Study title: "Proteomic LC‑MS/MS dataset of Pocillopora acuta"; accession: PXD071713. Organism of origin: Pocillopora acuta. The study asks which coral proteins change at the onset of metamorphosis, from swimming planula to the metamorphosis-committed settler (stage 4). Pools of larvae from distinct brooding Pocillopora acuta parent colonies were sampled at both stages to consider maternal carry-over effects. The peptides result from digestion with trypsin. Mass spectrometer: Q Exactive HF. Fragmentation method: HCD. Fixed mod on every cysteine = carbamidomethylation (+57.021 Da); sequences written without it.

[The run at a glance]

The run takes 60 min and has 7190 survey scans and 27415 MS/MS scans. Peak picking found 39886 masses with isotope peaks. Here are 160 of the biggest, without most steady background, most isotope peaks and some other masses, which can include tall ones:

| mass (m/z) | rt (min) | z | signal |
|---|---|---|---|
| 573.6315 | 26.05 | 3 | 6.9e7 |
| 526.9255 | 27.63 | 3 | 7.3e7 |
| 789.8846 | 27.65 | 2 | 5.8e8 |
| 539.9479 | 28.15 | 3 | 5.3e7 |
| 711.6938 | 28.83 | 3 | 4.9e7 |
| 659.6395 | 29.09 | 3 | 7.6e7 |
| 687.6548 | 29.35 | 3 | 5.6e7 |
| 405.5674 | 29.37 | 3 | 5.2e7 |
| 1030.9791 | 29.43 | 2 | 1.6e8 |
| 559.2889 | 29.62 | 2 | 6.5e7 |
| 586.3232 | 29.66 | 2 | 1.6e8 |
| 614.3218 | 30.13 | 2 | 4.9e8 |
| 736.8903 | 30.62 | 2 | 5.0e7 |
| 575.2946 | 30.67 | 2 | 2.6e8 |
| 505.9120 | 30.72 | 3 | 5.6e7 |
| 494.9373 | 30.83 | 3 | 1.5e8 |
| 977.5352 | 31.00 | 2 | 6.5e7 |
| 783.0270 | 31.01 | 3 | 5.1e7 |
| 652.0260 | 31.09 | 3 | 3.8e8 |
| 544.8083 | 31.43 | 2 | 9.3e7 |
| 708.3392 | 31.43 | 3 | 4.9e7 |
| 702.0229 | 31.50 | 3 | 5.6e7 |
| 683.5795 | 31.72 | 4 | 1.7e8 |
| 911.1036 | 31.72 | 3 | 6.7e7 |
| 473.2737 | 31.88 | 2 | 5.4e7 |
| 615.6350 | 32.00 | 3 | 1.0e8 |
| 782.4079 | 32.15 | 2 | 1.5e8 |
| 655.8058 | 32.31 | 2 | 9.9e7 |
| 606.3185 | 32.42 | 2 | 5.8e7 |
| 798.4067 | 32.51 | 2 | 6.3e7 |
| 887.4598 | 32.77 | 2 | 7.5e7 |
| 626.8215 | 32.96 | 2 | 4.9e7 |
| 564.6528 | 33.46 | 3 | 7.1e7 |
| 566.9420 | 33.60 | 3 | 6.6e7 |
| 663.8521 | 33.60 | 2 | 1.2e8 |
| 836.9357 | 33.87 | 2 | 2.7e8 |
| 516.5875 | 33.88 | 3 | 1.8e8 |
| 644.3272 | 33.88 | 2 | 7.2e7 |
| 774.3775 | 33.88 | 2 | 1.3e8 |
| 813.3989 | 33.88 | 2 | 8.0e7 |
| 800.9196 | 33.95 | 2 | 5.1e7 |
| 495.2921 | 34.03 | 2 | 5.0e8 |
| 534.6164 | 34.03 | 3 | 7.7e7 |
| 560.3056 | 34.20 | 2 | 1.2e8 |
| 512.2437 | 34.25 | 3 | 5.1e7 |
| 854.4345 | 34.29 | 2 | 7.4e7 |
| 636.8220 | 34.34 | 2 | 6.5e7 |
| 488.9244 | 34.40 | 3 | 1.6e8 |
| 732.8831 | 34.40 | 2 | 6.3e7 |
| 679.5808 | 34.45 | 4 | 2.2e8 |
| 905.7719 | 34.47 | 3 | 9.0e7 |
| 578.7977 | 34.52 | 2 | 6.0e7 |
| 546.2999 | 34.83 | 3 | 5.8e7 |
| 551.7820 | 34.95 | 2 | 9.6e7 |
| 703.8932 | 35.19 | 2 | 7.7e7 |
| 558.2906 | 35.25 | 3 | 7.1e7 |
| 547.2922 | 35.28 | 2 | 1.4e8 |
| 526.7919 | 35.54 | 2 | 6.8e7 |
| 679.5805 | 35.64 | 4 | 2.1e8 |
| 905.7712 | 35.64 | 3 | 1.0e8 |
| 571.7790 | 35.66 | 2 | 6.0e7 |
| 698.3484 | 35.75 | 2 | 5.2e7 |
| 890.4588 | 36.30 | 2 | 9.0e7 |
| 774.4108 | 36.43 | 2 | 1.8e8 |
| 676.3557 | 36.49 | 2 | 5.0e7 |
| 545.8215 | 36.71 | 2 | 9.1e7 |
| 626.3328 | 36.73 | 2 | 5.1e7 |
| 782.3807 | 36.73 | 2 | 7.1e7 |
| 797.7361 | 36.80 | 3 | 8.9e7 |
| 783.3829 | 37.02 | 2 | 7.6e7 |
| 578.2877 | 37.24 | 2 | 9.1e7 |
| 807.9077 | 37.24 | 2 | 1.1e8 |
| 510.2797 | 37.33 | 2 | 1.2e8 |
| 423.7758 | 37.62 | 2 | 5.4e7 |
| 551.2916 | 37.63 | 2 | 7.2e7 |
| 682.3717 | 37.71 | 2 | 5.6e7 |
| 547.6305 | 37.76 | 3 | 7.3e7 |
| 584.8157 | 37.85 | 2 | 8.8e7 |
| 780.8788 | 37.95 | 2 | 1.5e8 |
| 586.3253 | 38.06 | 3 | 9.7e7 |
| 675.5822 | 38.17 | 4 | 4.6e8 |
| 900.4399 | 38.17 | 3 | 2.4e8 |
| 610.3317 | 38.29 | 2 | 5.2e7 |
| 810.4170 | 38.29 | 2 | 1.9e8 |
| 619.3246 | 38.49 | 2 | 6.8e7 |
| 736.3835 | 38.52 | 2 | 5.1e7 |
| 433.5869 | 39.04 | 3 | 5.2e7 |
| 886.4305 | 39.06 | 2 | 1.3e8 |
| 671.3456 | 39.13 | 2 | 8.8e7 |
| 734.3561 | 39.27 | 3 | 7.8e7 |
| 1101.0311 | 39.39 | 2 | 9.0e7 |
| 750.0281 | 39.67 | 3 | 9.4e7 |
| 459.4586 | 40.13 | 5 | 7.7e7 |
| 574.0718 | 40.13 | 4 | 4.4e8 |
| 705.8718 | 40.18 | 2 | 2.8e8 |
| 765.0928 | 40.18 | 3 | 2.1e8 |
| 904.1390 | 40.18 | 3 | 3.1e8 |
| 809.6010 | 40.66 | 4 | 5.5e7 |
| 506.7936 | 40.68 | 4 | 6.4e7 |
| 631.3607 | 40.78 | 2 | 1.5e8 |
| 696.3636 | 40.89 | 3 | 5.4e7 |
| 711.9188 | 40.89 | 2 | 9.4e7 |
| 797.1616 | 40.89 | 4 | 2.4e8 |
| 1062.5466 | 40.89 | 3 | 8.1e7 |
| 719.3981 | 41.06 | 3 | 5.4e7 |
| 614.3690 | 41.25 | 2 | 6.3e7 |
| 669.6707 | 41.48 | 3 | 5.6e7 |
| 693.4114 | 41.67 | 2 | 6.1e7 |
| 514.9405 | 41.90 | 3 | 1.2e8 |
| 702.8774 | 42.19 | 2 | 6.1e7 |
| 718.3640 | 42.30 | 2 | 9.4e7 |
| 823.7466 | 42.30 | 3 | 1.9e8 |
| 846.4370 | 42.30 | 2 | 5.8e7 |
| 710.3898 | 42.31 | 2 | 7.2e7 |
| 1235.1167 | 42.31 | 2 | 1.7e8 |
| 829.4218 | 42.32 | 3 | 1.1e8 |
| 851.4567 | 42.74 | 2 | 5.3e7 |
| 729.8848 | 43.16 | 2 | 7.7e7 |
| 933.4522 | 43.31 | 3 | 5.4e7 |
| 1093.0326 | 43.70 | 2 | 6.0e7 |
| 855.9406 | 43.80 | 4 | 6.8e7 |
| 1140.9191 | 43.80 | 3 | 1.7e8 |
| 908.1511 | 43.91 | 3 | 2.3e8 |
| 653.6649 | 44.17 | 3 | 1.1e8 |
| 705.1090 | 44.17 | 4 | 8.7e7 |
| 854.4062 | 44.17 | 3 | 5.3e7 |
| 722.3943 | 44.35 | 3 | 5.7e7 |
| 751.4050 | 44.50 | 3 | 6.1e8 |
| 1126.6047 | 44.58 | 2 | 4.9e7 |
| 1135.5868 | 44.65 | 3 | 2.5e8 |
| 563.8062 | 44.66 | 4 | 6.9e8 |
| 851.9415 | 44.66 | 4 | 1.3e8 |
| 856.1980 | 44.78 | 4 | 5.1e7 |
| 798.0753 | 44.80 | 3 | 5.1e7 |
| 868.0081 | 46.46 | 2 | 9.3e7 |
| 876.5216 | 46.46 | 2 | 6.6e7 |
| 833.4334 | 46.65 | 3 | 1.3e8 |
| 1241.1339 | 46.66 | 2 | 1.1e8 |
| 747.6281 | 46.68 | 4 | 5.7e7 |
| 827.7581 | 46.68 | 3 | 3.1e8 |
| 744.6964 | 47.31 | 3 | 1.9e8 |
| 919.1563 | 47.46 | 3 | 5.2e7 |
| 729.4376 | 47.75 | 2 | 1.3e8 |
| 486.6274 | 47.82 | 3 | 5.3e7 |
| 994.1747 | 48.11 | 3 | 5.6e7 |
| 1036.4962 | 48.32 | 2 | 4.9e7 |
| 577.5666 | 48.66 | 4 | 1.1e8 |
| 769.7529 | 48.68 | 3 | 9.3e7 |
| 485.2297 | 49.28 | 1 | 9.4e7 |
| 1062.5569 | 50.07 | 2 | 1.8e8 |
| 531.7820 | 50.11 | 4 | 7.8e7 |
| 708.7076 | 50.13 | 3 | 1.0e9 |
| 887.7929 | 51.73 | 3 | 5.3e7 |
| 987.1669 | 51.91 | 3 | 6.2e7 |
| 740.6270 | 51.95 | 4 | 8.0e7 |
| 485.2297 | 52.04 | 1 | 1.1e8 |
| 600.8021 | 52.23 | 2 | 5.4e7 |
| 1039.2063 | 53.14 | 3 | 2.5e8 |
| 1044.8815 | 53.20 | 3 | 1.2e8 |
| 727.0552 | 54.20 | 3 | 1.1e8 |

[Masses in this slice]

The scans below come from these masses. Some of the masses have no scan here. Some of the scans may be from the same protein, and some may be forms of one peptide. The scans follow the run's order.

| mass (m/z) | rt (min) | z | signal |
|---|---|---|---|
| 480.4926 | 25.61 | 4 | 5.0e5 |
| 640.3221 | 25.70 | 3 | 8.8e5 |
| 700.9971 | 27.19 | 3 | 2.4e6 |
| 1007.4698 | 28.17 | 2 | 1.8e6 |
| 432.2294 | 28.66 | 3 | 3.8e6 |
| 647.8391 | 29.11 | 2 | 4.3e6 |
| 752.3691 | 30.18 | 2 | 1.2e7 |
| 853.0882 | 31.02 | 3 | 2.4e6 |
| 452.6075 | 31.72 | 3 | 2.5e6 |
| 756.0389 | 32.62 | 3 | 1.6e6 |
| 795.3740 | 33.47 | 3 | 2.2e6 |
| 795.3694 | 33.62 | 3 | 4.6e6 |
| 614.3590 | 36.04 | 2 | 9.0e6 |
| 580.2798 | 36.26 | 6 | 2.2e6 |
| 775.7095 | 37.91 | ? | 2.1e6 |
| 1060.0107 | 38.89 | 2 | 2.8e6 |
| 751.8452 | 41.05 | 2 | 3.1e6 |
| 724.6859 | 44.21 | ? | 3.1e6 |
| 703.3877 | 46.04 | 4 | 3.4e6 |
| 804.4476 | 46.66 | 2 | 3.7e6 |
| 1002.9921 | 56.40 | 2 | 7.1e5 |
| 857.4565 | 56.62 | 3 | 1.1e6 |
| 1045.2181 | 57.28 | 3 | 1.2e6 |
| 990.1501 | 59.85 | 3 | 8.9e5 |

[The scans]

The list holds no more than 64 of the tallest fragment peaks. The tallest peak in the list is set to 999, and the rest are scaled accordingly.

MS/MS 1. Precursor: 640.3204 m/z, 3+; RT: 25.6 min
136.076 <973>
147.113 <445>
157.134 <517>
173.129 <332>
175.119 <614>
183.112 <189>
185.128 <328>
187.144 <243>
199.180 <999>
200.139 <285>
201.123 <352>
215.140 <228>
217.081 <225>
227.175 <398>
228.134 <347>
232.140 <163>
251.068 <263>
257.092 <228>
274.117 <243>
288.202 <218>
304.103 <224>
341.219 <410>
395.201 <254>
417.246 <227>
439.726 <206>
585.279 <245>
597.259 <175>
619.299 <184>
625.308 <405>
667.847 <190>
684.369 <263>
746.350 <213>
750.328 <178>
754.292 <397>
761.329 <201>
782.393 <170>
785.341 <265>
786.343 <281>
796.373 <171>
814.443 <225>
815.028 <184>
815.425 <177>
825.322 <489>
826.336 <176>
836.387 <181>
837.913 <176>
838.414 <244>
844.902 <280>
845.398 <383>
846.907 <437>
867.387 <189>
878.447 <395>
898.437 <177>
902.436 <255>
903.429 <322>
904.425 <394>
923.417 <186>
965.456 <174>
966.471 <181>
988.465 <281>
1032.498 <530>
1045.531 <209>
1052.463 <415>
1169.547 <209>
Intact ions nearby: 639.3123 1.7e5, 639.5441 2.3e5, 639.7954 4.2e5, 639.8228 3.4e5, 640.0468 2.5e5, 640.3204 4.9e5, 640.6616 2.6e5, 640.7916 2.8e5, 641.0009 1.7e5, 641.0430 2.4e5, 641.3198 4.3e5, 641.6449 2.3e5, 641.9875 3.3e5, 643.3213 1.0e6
Candidate: ILNVEHDAEDVDLTHAK (prob. 0.90)
Peak labels: y1 (147.113); a2 (199.180); y2-H2O (200.139); y2-NH3 (201.123); b2 (227.175); b3 (341.219); y6 (684.369); y15++ (846.907); y16++ (903.429)

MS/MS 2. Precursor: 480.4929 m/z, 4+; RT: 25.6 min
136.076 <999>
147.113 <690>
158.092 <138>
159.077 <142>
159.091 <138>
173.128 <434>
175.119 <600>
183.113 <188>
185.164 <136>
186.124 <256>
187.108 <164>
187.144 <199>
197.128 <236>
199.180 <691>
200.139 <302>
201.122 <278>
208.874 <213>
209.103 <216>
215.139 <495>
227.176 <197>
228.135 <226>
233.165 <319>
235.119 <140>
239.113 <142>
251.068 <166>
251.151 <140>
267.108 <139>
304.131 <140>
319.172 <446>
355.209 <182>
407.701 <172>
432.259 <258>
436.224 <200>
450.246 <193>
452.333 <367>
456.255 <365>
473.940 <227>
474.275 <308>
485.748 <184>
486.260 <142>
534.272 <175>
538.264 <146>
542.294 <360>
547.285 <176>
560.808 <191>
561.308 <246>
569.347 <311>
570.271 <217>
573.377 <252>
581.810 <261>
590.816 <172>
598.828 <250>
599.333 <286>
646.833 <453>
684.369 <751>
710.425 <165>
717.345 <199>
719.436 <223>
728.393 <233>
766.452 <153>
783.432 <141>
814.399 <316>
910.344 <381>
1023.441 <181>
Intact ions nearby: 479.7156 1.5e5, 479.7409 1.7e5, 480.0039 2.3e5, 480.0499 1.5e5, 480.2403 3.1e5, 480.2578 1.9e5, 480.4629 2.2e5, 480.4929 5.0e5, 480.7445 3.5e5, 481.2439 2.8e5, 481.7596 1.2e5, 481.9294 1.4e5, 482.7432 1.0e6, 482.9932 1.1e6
The same neutral mass as scan 1, at another charge and at about the same time. Recurring here: that scan's b2, y1 and y6.
Candidate: ILNVEHDAEDVDLTHAK (prob. 0.90)
Peak labels: y1 (147.113); a2 (199.180); y2-H2O (200.139); y2-NH3 (201.122); b2 (227.176); y3 (355.209); y4 (456.255); y5 (569.347); y6 (684.369); y7 (783.432)

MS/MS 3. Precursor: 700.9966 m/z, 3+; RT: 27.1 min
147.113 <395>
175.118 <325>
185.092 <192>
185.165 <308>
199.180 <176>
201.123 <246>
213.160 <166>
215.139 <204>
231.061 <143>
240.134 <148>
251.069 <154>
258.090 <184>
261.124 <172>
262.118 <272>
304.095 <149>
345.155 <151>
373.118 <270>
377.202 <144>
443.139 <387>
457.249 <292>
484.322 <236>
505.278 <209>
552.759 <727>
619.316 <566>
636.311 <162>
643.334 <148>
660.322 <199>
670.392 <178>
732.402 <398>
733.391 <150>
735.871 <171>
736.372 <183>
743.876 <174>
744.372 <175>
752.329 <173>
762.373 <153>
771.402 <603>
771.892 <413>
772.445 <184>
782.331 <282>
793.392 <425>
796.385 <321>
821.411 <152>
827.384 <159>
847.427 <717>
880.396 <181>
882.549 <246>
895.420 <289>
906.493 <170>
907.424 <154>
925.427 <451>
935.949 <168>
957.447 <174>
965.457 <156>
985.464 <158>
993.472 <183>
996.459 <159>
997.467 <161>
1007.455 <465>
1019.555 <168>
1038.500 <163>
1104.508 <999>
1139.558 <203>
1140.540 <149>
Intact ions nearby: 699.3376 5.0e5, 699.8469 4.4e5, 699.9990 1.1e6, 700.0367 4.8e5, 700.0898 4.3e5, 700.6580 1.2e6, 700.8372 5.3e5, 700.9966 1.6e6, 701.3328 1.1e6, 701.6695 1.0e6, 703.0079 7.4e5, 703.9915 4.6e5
Candidate: ETDDVAGQHELISESLTEK (prob. 0.90)
Peak labels: y1 (147.113); y3 (377.202); b4-H2O (443.139); y11++ (643.334); y13++ (735.871); y13++ 13C (736.372); y14++ (771.402); y7 (793.392); y8 (906.493); y17++ (935.949); y9 (1019.555)
Further peaks fit a co-eluting peptide: DDYKPYITPCDINTQTR, 3+, precursor 700.66. Ions: y1 (175.118); b2 (231.061); y5 (619.316); y6 (732.402); b6 (782.331); y7 (847.427); b7 (895.420); b8 (996.459); y8 (1007.455); y9 (1104.508)

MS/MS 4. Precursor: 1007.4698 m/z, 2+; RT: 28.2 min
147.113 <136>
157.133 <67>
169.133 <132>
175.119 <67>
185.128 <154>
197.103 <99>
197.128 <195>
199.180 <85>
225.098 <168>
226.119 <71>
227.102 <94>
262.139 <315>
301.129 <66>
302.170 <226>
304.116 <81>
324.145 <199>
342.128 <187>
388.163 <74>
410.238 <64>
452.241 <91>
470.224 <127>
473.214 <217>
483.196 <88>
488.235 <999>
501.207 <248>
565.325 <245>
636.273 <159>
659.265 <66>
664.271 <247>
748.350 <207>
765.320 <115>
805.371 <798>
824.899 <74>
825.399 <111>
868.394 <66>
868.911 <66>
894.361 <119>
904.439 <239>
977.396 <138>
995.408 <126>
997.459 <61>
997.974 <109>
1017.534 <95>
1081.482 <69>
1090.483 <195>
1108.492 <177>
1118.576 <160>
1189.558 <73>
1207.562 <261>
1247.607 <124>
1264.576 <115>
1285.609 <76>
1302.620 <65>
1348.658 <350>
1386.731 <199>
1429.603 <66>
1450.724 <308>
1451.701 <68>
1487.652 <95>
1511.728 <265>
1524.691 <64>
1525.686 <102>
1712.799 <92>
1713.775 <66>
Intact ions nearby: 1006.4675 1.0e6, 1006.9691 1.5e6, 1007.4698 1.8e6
Candidate: FESHYTETLVGPYPEDK via the M+2 peak (prob. 0.99)
Peak labels: y1 (147.113); internal-SH-CO (197.103); internal-SH (225.098); internal-PE (227.102); y2 (262.139); internal-HY (301.129); internal-PED (342.128); internal-SHY (388.163); y4-H2O (470.224); a4 (473.214); b4-H2O (483.196); y4 (488.235); b4 (501.207); a5 (636.273); b5 (664.271); y6 (748.350); b6 (765.320); y7 (805.371); y14++ (824.899); y14++ 13C (825.399); b7 (894.361); y8 (904.439); b8-H2O (977.396); b8 (995.408); precursor-H2O++ (997.459); b9-H2O (1090.483); b9 (1108.492); y10 (1118.576); b10-H2O (1189.558); b10 (1207.562); y11 (1247.607); b11 (1264.576); y12 (1348.658); y13 (1511.728); b13 (1524.691); b13 13C (1525.686)

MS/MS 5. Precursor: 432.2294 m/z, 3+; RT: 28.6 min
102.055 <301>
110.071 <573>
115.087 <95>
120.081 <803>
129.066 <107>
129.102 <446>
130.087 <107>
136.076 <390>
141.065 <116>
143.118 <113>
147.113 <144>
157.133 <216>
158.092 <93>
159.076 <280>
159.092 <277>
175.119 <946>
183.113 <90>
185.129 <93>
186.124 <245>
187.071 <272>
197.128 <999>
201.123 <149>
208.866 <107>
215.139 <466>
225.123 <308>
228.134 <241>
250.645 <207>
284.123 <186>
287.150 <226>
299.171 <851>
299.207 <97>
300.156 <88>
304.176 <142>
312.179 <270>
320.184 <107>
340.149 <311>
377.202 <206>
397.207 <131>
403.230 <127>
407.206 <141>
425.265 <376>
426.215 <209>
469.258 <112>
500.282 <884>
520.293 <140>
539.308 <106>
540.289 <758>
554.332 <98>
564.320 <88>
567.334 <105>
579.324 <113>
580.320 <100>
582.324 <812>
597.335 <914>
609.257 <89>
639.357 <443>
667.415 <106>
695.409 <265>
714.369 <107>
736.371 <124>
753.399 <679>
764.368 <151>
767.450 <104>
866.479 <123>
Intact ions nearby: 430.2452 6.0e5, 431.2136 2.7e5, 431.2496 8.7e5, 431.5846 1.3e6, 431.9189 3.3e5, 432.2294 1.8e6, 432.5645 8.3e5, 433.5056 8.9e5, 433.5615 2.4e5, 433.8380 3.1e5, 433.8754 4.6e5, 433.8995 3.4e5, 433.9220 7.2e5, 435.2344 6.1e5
Candidate: ELDALNVDLHR (prob. 0.99)
Peak labels: a1 (102.055); imm(H) (110.071); y1-NH3 (158.092); y1 (175.119); a2 (215.139); b2-H2O (225.123); internal-ALN (299.171); internal-LDA (300.156); y2 (312.179); y5++ (320.184); b3-H2O (340.149); y6++ (377.202); y3 (425.265); y8++ (469.258); y4 (540.289); y5 (639.357); y6-NH3 (736.371); y6 (753.399); y7 (866.479)

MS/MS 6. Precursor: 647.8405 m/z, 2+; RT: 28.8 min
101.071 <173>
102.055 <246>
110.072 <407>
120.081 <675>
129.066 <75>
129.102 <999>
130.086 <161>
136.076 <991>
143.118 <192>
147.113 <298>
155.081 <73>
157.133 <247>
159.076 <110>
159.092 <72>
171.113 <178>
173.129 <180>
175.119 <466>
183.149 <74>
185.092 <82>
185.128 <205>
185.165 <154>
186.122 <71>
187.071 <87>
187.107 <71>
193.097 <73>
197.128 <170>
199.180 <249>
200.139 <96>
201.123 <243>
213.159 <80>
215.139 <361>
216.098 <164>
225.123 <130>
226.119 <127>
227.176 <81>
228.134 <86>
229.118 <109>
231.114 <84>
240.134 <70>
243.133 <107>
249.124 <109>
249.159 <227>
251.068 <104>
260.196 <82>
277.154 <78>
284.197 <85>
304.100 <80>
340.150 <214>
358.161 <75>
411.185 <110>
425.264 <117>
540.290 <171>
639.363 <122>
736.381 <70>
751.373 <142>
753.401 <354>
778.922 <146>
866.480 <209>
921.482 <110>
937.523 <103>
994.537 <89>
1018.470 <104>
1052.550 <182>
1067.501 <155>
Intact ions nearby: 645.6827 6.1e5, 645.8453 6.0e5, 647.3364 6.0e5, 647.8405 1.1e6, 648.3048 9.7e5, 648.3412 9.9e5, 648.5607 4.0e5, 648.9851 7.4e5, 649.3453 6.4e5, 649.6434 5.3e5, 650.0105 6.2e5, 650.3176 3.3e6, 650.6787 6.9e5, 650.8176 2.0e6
The same neutral mass as scan 5, at another charge and at about the same time. Recurring here: scan 5's y1, y3, y4, y5, y6 and y7.
Candidate: ELDALNVDLHR (prob. 0.99)
Peak labels: a1 (102.055); imm(H) (110.072); y1 (175.119); a2 (215.139); b2-H2O (225.123); b2 (243.133); b3-H2O (340.150); b3 (358.161); b4-H2O (411.185); y3 (425.264); y4 (540.290); y5 (639.363); y6-NH3 (736.381); y6 (753.401); y7 (866.480); y8 (937.523); y9 (1052.550)

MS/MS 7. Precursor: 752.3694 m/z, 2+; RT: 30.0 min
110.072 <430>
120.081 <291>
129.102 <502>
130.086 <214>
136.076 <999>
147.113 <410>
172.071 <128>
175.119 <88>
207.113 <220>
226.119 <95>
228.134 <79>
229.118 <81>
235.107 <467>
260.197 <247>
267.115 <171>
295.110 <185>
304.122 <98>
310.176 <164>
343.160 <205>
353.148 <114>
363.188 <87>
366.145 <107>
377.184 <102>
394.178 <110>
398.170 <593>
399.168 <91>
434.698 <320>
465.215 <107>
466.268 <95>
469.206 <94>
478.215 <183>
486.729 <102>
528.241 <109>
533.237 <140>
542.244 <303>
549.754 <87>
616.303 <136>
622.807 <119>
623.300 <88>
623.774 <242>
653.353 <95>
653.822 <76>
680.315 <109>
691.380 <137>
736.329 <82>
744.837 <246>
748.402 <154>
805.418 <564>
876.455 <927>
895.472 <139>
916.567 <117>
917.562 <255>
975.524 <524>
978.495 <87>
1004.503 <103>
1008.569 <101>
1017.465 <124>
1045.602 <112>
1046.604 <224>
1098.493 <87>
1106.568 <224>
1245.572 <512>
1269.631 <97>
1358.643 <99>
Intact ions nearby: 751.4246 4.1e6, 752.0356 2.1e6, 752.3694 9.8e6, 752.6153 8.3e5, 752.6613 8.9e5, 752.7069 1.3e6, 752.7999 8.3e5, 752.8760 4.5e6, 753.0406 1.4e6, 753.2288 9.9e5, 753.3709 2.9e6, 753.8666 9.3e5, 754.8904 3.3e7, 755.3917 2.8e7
Candidate: YAYMVAGGPQTFAK (prob. 0.99)
Peak labels: imm(F) (120.081); y1-H2O (129.102); y1-NH3 (130.086); imm(Y) (136.076); y1 (147.113); a2 (207.113); internal-PQ (226.119); internal-VAG (228.134); b2 (235.107); internal-YM-CO (267.115); internal-YM (295.110); internal-AYM (366.145); internal-QTF (377.184); internal-YMV (394.178); b3 (398.170); internal-AYMV (465.215); y4 (466.268); y6 (691.380); y7 (748.402); y8 (805.418); y9 (876.455); y10 (975.524); y11 (1106.568); y12 (1269.631)

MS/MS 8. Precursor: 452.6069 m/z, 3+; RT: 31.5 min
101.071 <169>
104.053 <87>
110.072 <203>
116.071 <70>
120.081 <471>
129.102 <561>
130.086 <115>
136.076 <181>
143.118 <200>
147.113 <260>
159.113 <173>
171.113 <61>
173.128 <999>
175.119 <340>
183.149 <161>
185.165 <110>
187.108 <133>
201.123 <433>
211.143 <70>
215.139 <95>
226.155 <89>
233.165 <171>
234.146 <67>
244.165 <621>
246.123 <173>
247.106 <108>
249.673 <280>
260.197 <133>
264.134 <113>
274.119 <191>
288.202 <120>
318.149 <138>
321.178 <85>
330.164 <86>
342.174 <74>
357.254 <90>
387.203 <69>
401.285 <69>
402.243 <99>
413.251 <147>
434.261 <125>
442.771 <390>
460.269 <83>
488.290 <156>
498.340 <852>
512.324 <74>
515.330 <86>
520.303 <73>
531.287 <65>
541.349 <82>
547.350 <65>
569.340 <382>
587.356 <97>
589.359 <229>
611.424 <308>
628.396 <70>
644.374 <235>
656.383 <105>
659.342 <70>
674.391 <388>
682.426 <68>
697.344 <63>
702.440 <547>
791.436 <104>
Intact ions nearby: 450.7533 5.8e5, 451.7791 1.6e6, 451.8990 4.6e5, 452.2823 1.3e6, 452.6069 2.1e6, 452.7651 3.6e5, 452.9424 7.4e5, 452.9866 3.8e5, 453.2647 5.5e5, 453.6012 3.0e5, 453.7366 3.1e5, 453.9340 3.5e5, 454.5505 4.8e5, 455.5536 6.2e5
Candidate: KVAGGVGISVMLPK (prob. 0.99)
Peak labels: imm(M) (104.053); y1-H2O (129.102); y1-NH3 (130.086); y1 (147.113); b2-NH3 (211.143); y2-H2O (226.155); y2 (244.165); internal-SVM (318.149); y3 (357.254); b5 (413.251); y4 (488.290); b6 (512.324); y11-H2O++ (520.303); a7 (541.349); b7 (569.340); y5 (587.356); y6-H2O (656.383); y6 (674.391); b8 (682.426)

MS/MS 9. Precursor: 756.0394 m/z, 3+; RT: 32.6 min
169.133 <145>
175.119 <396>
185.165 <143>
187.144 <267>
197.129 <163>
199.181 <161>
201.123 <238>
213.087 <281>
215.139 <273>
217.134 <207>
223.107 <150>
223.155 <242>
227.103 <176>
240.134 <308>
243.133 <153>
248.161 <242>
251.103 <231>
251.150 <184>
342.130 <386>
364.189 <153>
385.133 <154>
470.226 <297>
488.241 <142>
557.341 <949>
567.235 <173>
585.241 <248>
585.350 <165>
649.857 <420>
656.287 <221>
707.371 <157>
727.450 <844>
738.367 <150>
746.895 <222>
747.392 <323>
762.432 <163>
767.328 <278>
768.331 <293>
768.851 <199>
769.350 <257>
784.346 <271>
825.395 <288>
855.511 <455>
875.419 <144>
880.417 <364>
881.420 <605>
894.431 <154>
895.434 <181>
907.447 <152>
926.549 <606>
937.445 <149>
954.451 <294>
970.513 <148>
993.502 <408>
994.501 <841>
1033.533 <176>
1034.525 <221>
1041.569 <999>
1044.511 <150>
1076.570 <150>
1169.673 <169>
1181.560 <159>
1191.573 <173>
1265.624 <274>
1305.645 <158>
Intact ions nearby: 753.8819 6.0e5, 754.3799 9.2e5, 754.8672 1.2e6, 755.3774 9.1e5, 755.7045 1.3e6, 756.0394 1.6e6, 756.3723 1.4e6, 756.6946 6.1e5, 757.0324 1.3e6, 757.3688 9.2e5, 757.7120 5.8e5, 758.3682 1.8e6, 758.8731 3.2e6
Candidate: LTNSTVLGCAGFHGDCLTLTK via the M+1 peak (prob. 0.90)
Peak labels: a2 (187.144); b2-H2O (197.129); b2 (215.139); y2 (248.161); y14++ (768.851); y14++ 13C (769.350); y15++ (825.395); y8 (907.447); y9 (1044.511); y10 (1191.573)

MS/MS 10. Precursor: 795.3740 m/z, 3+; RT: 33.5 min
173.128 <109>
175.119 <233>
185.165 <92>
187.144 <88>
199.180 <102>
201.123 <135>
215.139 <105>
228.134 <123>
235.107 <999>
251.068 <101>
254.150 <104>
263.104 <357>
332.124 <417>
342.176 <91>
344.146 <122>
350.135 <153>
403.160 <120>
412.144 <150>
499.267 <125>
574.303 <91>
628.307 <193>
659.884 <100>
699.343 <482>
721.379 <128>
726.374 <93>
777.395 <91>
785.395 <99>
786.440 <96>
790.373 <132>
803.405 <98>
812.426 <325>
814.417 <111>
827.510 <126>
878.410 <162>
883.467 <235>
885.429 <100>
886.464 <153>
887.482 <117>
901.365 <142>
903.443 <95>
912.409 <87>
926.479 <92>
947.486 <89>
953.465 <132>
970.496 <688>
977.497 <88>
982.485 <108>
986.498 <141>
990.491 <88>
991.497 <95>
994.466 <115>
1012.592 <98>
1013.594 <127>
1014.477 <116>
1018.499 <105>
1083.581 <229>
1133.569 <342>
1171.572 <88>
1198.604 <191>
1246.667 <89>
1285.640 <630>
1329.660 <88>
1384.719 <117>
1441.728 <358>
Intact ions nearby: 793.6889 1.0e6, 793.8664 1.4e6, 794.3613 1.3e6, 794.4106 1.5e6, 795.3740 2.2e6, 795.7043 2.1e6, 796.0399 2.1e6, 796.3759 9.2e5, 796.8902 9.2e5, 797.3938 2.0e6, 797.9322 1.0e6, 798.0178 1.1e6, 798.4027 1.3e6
Candidate: DFSAGTSNYGVSDISALAENTHK (prob. 0.99)
Peak labels: internal-IS-CO (173.128); internal-IS (201.123); a2 (235.107); b2 (263.104); b3-H2O (332.124); b3 (350.135); b4-H2O (403.160); y4 (499.267); y5 (628.307); y6 (699.343); y14++ (721.379); y7 (812.426); y8 (883.467); y17++ (903.443); y9-NH3 (953.465); y9 (970.496); y19++ (982.485); y10 (1083.581); y11 (1198.604); y12 (1285.640); y13 (1384.719); y14 (1441.728)

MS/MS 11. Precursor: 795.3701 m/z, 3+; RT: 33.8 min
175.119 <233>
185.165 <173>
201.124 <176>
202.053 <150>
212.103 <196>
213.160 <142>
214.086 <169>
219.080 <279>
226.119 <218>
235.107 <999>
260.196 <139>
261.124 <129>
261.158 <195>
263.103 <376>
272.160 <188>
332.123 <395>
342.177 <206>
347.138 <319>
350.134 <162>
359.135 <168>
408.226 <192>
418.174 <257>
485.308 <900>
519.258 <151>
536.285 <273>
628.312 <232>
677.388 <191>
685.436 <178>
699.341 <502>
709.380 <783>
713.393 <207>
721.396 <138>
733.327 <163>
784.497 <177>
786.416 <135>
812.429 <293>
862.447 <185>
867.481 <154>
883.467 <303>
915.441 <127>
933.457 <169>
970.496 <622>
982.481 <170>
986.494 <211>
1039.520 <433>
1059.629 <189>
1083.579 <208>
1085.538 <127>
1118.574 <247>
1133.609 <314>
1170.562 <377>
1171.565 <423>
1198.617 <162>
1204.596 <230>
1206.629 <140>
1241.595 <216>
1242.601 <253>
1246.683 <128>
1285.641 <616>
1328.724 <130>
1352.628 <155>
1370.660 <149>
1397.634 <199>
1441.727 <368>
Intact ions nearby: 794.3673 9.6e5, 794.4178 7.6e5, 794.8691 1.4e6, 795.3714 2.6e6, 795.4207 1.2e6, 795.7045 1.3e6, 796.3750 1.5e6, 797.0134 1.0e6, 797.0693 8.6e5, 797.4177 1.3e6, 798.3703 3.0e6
Same precursor as scan 10 and at about the same time. Recurring here: scan 10's y7, y8, y9, y10, y11, y12, y14 and y19++.
Candidate: DFSAGTSNYGVSDISALAENTHK (prob. 0.99)
Peak labels: a2 (235.107); b2 (263.103); internal-ISA (272.160); b3-H2O (332.123); b3 (350.134); y5 (628.312); y6 (699.341); y7 (812.429); y8 (883.467); y9 (970.496); y19++ (982.481); y10 (1083.579); y11 (1198.617); y12 (1285.641); y14 (1441.727)
Further peaks fit a co-eluting peptide: AM[Oxidation]QAMGDFAIQFNK, 2+, precursor 794.37. Ions: b2 (219.080); y2 (261.158); b3 (347.138); y3 (408.226); b4 (418.174); y4 (536.285); y9 (1039.520); y10 (1170.562); y11 (1241.595)

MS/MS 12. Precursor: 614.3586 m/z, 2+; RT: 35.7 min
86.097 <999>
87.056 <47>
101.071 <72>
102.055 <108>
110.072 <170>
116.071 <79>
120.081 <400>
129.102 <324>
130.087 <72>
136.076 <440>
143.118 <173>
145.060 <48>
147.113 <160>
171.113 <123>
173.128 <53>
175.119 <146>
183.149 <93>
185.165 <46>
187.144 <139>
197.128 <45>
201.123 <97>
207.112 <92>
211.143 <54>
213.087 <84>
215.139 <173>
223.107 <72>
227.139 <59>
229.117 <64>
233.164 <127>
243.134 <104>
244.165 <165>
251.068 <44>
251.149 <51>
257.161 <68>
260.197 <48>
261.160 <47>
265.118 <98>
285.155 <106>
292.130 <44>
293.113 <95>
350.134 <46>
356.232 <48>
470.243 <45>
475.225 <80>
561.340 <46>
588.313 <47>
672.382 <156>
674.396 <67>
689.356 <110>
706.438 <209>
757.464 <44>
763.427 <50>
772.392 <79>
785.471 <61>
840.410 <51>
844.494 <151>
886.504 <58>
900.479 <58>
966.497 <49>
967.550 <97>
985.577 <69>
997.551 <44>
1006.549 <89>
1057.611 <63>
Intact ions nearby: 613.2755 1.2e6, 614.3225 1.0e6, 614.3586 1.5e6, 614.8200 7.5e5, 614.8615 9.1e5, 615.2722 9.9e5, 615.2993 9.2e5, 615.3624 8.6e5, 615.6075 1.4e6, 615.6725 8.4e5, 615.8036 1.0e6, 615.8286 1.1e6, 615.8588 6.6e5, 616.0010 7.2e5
Relative to scan 8, the neutral mass is about 128.10 Da lighter. Recurring here: that scan's y1, y2 and y6. Shifted by that mass: scan 8's b5 to 285.155 (b4 here).
Candidate: VAGGVGISVMLPK (prob. 0.99)
Peak labels: imm(L/I) (86.097); y1-H2O (129.102); y1-NH3 (130.087); a2 (143.118); y1 (147.113); b2 (171.113); y2-NH3 (227.139); y2 (244.165); a4 (257.161); b4 (285.155); y6 (674.396); y8 (844.494); y11 (1057.611)

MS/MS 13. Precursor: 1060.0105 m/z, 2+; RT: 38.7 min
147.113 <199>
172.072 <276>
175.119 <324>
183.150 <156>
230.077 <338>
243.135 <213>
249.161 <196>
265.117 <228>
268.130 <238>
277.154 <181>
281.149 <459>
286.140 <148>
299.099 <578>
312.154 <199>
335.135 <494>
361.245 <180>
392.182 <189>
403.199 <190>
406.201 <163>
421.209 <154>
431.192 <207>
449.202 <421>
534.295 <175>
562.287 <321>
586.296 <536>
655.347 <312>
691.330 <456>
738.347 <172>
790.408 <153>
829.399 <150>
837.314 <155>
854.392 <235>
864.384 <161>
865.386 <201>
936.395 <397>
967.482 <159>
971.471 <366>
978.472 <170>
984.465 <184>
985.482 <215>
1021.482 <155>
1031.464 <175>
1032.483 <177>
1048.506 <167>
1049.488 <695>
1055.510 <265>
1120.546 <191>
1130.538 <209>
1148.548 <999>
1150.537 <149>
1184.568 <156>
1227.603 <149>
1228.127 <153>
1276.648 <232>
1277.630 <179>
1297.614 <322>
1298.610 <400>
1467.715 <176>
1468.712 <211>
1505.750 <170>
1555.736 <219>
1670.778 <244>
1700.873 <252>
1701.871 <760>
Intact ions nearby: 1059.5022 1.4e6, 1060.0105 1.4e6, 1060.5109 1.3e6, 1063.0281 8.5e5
Candidate: VLKDDEEGYVPSTYIEYV (prob. 0.60)
Peak labels: y2 (281.149); y3-H2O (392.182); b7 (829.399); y8 (971.471); a9 (1021.482); b9-H2O (1031.464); b9 (1049.488); a10 (1120.546); b10-H2O (1130.538); b10 (1148.548); b11-H2O (1227.603)

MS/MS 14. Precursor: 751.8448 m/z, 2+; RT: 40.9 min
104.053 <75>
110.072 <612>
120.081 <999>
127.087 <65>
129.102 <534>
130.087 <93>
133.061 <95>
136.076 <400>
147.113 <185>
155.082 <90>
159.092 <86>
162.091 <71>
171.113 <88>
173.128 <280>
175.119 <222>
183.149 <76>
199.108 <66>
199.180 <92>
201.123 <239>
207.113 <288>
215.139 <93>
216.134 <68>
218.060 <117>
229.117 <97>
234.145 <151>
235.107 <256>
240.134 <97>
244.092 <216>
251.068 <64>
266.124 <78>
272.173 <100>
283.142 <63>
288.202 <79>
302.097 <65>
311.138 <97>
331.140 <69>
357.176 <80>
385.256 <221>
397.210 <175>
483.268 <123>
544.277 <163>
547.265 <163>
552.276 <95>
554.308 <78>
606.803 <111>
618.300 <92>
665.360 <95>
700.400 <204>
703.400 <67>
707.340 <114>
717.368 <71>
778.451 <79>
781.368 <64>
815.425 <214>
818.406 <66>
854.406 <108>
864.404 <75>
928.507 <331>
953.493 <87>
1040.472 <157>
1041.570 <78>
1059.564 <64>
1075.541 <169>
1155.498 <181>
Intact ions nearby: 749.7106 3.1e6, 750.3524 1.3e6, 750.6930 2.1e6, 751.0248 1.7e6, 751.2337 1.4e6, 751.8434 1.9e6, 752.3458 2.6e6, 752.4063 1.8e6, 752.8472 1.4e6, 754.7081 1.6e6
Candidate: FSIDGEFYFYSK (prob. 0.99)
Peak labels: imm(F) (120.081); y1-H2O (129.102); y1-NH3 (130.087); imm(Y) (136.076); y1 (147.113); a2 (207.113); y2-H2O (216.134); y2 (234.145); b2 (235.107); internal-DGE (302.097); y3 (397.210); y4 (544.277); y5 (707.340); y6 (854.406); y8 (1040.472); y9 (1155.498)

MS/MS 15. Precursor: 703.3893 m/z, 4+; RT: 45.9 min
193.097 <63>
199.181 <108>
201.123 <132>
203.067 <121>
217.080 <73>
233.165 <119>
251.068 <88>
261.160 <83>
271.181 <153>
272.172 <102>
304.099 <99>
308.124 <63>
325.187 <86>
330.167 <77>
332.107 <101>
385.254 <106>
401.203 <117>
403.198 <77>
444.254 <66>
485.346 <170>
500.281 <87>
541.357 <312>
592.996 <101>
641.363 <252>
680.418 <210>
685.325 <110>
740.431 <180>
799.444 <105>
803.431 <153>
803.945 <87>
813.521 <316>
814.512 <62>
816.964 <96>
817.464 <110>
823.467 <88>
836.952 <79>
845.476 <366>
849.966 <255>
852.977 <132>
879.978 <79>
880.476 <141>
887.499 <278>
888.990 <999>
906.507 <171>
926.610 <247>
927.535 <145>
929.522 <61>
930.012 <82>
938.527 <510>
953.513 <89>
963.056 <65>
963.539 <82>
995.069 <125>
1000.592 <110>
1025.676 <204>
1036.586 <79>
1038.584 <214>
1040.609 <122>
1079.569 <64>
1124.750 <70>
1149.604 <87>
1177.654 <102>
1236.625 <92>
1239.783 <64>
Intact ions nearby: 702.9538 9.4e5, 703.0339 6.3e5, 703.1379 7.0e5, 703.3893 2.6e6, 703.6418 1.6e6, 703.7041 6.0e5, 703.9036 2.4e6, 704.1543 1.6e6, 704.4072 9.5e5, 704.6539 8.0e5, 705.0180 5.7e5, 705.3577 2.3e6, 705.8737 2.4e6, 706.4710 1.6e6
Candidate: ALTDLGYSIVSGGTDNHLLLLDLRPR via the M+1 peak (prob. 0.90)
Peak labels: y4++ (271.181); y2 (272.172); internal-GYS (308.124); internal-LTD (330.167); b4 (401.203); y4 (541.357); y16+++ (592.996); y11++ (680.418); y14++ (816.964); y14++ 13C (817.464); y15++ (845.476); y16-H2O++ (879.978); y16-NH3++ (880.476); y16++ (888.990); y17-H2O++ (929.522); y17-NH3++ (930.012); y17++ (938.527); y18++ (995.069); y19++ (1038.584)

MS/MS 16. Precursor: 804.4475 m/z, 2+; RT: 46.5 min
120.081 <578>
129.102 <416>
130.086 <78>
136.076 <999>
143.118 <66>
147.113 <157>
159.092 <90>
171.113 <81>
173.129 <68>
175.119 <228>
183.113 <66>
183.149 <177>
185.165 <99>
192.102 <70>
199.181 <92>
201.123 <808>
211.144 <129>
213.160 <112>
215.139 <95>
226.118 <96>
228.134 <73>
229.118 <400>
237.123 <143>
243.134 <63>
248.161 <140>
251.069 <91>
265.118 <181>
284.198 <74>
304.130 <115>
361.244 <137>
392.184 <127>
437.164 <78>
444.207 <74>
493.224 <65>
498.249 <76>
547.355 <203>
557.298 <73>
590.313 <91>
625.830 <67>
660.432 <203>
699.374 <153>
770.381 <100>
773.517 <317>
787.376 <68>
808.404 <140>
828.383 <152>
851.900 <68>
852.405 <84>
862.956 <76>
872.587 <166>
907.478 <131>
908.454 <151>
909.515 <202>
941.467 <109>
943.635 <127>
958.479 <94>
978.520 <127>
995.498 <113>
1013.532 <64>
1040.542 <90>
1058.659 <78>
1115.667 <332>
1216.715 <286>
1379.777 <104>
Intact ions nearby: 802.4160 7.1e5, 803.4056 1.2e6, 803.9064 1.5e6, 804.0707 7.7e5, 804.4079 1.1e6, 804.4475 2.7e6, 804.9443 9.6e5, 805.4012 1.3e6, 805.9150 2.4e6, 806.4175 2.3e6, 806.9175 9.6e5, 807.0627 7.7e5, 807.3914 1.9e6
Candidate: DIYTGDAVIISVITK (prob. 0.99)
Peak labels: y1-H2O (129.102); y1-NH3 (130.086); imm(Y) (136.076); internal-AV-CO (143.118); y1 (147.113); internal-AV (171.113); internal-VI-CO (185.165); a2 (201.123); internal-VI (213.160); internal-IT (215.139); b2 (229.118); internal-YT-CO (237.123); y2 (248.161); internal-YT (265.118); internal-AVI (284.198); y3 (361.244); b3 (392.184); b4 (493.224); y5 (547.355); y6 (660.432); y7 (773.517); y8 (872.587); y9 (943.635); y10 (1058.659); y11 (1115.667); y12 (1216.715); y13 (1379.777)

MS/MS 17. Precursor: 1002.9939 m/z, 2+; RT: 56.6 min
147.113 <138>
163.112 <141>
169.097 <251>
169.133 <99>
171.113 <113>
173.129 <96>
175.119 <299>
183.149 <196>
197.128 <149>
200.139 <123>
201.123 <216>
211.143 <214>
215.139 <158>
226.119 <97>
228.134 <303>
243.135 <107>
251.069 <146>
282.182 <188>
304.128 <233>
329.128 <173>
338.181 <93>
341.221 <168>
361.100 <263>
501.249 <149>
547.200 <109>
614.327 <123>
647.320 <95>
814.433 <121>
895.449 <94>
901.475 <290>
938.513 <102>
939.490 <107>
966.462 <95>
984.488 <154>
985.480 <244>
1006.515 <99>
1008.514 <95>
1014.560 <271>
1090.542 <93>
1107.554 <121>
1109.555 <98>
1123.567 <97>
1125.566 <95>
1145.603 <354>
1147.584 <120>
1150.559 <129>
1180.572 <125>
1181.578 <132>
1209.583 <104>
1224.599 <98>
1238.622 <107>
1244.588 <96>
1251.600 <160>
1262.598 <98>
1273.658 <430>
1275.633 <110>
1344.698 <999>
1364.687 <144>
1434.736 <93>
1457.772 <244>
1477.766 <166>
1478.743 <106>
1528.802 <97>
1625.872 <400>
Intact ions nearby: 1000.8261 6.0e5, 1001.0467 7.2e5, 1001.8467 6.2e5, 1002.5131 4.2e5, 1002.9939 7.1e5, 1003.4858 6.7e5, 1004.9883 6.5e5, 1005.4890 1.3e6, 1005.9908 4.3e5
Candidate: MSCPAIAQMLSTVLYYR via the M+1 peak (prob. 0.99)
Peak labels: y1 (175.119); internal-PAI (282.182); internal-CPA (329.128); y2 (338.181); b3-H2O (361.100); y3 (501.249); b5 (547.200); y4 (614.327); y6 (814.433); y7 (901.475); y8 (1014.560); y9 (1145.603); y10 (1273.658); y11 (1344.698); y12 (1457.772); y13 (1528.802); y14 (1625.872)

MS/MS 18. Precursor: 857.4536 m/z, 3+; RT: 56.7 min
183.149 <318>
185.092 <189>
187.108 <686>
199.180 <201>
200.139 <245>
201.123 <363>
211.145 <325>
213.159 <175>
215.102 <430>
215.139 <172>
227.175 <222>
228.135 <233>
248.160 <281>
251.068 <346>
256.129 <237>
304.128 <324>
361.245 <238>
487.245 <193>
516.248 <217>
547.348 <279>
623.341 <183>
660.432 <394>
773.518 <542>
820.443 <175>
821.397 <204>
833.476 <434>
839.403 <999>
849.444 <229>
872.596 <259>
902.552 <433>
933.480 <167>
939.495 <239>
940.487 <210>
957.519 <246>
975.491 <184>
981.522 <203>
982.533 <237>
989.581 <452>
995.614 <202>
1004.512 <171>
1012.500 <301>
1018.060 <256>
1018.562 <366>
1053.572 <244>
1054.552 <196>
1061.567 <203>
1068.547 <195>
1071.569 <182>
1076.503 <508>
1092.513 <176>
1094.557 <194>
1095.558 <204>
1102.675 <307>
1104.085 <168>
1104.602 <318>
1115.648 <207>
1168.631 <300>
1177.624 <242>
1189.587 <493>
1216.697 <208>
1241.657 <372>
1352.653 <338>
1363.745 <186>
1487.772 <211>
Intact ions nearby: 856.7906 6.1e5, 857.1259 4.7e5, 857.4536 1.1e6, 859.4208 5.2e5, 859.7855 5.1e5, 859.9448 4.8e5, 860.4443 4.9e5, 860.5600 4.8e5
Candidate: DVFTAAAERDIYTGDAVIISVITK via the M+2 peak (prob. 0.99)
Peak labels: a2 (187.108); b2 (215.102); y2 (248.160); y3 (361.245); b5-H2O (516.248); y5 (547.348); y6 (660.432); y7 (773.518); y8 (872.596); y18++ (982.533); y19++ (1018.060); y19++ 13C (1018.562); y20++ (1053.572); b10 (1076.503); b21-H2O++ (1095.558); y21++ (1104.085); y11 (1115.648); y22-H2O++ (1168.631); y22++ (1177.624); b11 (1189.587); y12 (1216.697); b12 (1352.653)

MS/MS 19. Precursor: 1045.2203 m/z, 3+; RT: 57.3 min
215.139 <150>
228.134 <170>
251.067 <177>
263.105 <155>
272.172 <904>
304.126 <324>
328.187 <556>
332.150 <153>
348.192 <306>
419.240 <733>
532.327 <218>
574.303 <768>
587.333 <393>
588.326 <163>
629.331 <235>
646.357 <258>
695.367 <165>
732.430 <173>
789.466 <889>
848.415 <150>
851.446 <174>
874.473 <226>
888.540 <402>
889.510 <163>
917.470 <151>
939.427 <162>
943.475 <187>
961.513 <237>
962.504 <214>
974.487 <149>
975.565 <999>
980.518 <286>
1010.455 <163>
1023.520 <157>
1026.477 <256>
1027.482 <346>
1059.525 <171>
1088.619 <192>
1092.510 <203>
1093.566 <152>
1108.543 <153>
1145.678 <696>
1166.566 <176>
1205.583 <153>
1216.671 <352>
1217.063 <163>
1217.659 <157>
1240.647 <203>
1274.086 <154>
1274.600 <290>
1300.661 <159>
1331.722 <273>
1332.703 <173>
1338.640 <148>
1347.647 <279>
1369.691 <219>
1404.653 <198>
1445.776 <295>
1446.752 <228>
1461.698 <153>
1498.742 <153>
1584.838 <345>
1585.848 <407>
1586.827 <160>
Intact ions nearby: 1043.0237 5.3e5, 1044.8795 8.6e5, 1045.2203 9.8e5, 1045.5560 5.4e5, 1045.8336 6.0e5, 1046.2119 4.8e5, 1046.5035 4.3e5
Candidate: not identified

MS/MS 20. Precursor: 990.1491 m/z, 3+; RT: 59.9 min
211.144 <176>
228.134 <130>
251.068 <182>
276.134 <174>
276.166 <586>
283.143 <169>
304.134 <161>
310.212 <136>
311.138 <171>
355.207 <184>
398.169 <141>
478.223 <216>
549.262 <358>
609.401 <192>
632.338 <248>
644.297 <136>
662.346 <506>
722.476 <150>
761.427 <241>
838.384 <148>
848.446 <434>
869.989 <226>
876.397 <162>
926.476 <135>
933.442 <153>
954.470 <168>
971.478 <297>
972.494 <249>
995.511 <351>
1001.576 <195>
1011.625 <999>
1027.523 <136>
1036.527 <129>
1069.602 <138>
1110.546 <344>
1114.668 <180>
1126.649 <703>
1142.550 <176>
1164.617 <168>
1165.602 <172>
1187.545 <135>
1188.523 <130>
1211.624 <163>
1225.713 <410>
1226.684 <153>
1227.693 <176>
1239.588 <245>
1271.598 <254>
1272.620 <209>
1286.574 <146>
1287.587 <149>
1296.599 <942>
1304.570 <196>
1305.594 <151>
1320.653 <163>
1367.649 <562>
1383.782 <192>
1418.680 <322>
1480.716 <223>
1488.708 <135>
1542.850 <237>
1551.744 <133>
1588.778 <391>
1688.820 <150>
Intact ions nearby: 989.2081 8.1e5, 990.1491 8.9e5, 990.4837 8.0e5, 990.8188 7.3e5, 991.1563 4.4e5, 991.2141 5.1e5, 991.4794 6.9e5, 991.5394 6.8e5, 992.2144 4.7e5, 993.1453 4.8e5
Candidate: YFSPYAFNGGTVLAIAGEDFSVIASDTR (prob. 0.99)
Peak labels: y2 (276.166); a2 (283.143); b2 (311.138); b3 (398.169); y4 (478.223); y5 (549.262); y6 (662.346); y8 (848.446); b7 (876.397); y9 (995.511); y10 (1110.546); y11 (1239.588); b12-H2O (1286.574); b12-H2O 13C (1287.587); y12 (1296.599); b12 (1304.570); y26-H2O++ (1320.653); y13 (1367.649); y14 (1480.716); b14 (1488.708); y15 (1551.744)

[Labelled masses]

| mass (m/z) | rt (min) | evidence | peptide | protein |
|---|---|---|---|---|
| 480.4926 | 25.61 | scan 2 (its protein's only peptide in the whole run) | ILNVEHDAEDVDLTHAK | Protein phosphatase 1 regulatory subunit 7 (A0A3M6T4S7) (rests on one peptide) |
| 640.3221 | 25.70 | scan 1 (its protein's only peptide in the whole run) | ILNVEHDAEDVDLTHAK | Protein phosphatase 1 regulatory subunit 7 (A0A3M6T4S7) (rests on one peptide) |
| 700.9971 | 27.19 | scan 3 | ETDDVAGQHELISESLTEK | SH3 domain-containing protein (A0A3M6TBF1) |
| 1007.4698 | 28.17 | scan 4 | FESHYTETLVGPYPEDK via the M+2 peak | Peptidase S9 prolyl oligopeptidase catalytic domain-containing protein (A0A3M6TEU2) |
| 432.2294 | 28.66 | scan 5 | ELDALNVDLHR | SH3 domain-containing protein (A0A3M6TBF1) |
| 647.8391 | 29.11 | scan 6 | ELDALNVDLHR | SH3 domain-containing protein (A0A3M6TBF1) |
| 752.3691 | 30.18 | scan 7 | YAYMVAGGPQTFAK | Peptidase S9 prolyl oligopeptidase catalytic domain-containing protein (A0A3M6TEU2) |
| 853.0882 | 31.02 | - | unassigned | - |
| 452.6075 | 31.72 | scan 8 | KVAGGVGISVMLPK | Peptidase S9 prolyl oligopeptidase catalytic domain-containing protein (A0A3M6TEU2) |
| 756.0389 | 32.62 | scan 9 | LTNSTVLGCAGFHGDCLTLTK via the M+1 peak | Proteasome subunit beta (A0A3M6TJ64) |
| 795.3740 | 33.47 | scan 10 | DFSAGTSNYGVSDISALAENTHK | Peptidase S9 prolyl oligopeptidase catalytic domain-containing protein (A0A3M6TEU2) |
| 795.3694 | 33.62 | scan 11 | DFSAGTSNYGVSDISALAENTHK | Peptidase S9 prolyl oligopeptidase catalytic domain-containing protein (A0A3M6TEU2) |
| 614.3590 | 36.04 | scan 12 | VAGGVGISVMLPK | Peptidase S9 prolyl oligopeptidase catalytic domain-containing protein (A0A3M6TEU2) |
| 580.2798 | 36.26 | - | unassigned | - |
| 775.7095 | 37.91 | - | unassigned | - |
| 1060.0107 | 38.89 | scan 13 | VLKDDEEGYVPSTYIEYV (uncertain) | SH3 domain-containing protein (A0A3M6TBF1), if the peptide is right |
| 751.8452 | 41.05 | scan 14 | FSIDGEFYFYSK | Peptidase S9 prolyl oligopeptidase catalytic domain-containing protein (A0A3M6TEU2) |
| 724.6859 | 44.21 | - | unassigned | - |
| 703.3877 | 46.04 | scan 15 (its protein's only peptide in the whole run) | ALTDLGYSIVSGGTDNHLLLLDLRPR via the M+1 peak | glycine hydroxymethyltransferase (A0A3M6TLV4) (rests on one peptide) |
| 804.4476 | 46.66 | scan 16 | DIYTGDAVIISVITK | Proteasome subunit beta (A0A3M6TJ64) |
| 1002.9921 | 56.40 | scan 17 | MSCPAIAQMLSTVLYYR via the M+1 peak | Proteasome subunit beta (A0A3M6TJ64) |
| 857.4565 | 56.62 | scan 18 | DVFTAAAERDIYTGDAVIISVITK via the M+2 peak | Proteasome subunit beta (A0A3M6TJ64) |
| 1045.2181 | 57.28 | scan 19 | unassigned | - |
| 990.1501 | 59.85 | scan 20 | YFSPYAFNGGTVLAIAGEDFSVIASDTR | Proteasome subunit beta (A0A3M6TJ64) |

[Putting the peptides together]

- Scans 3, 5 and 6: 2 peptides of SH3 domain-containing protein (pdam_00005876, A0A3M6TBF1, Pocillopora damicornis). These scans cover residues 76-94 and 387-397 of its 529 residues. Scan 13 may belong here too.
- Scans 4, 7, 8, 10, 11, 12 and 14: 6 peptides of Peptidase S9 prolyl oligopeptidase catalytic domain-containing protein (pdam_00013452, A0A3M6TEU2, Pocillopora damicornis). These scans cover residues 224-237, 326-339, 504-543 and 612-623 of its 646 residues.
- Scans 9, 16, 17, 18 and 20: 5 peptides of Proteasome subunit beta (pdam_00012775, A0A3M6TJ64, Pocillopora damicornis). These scans cover residues 10-37, 55-75, 92-108 and 186-209 of its 222 residues.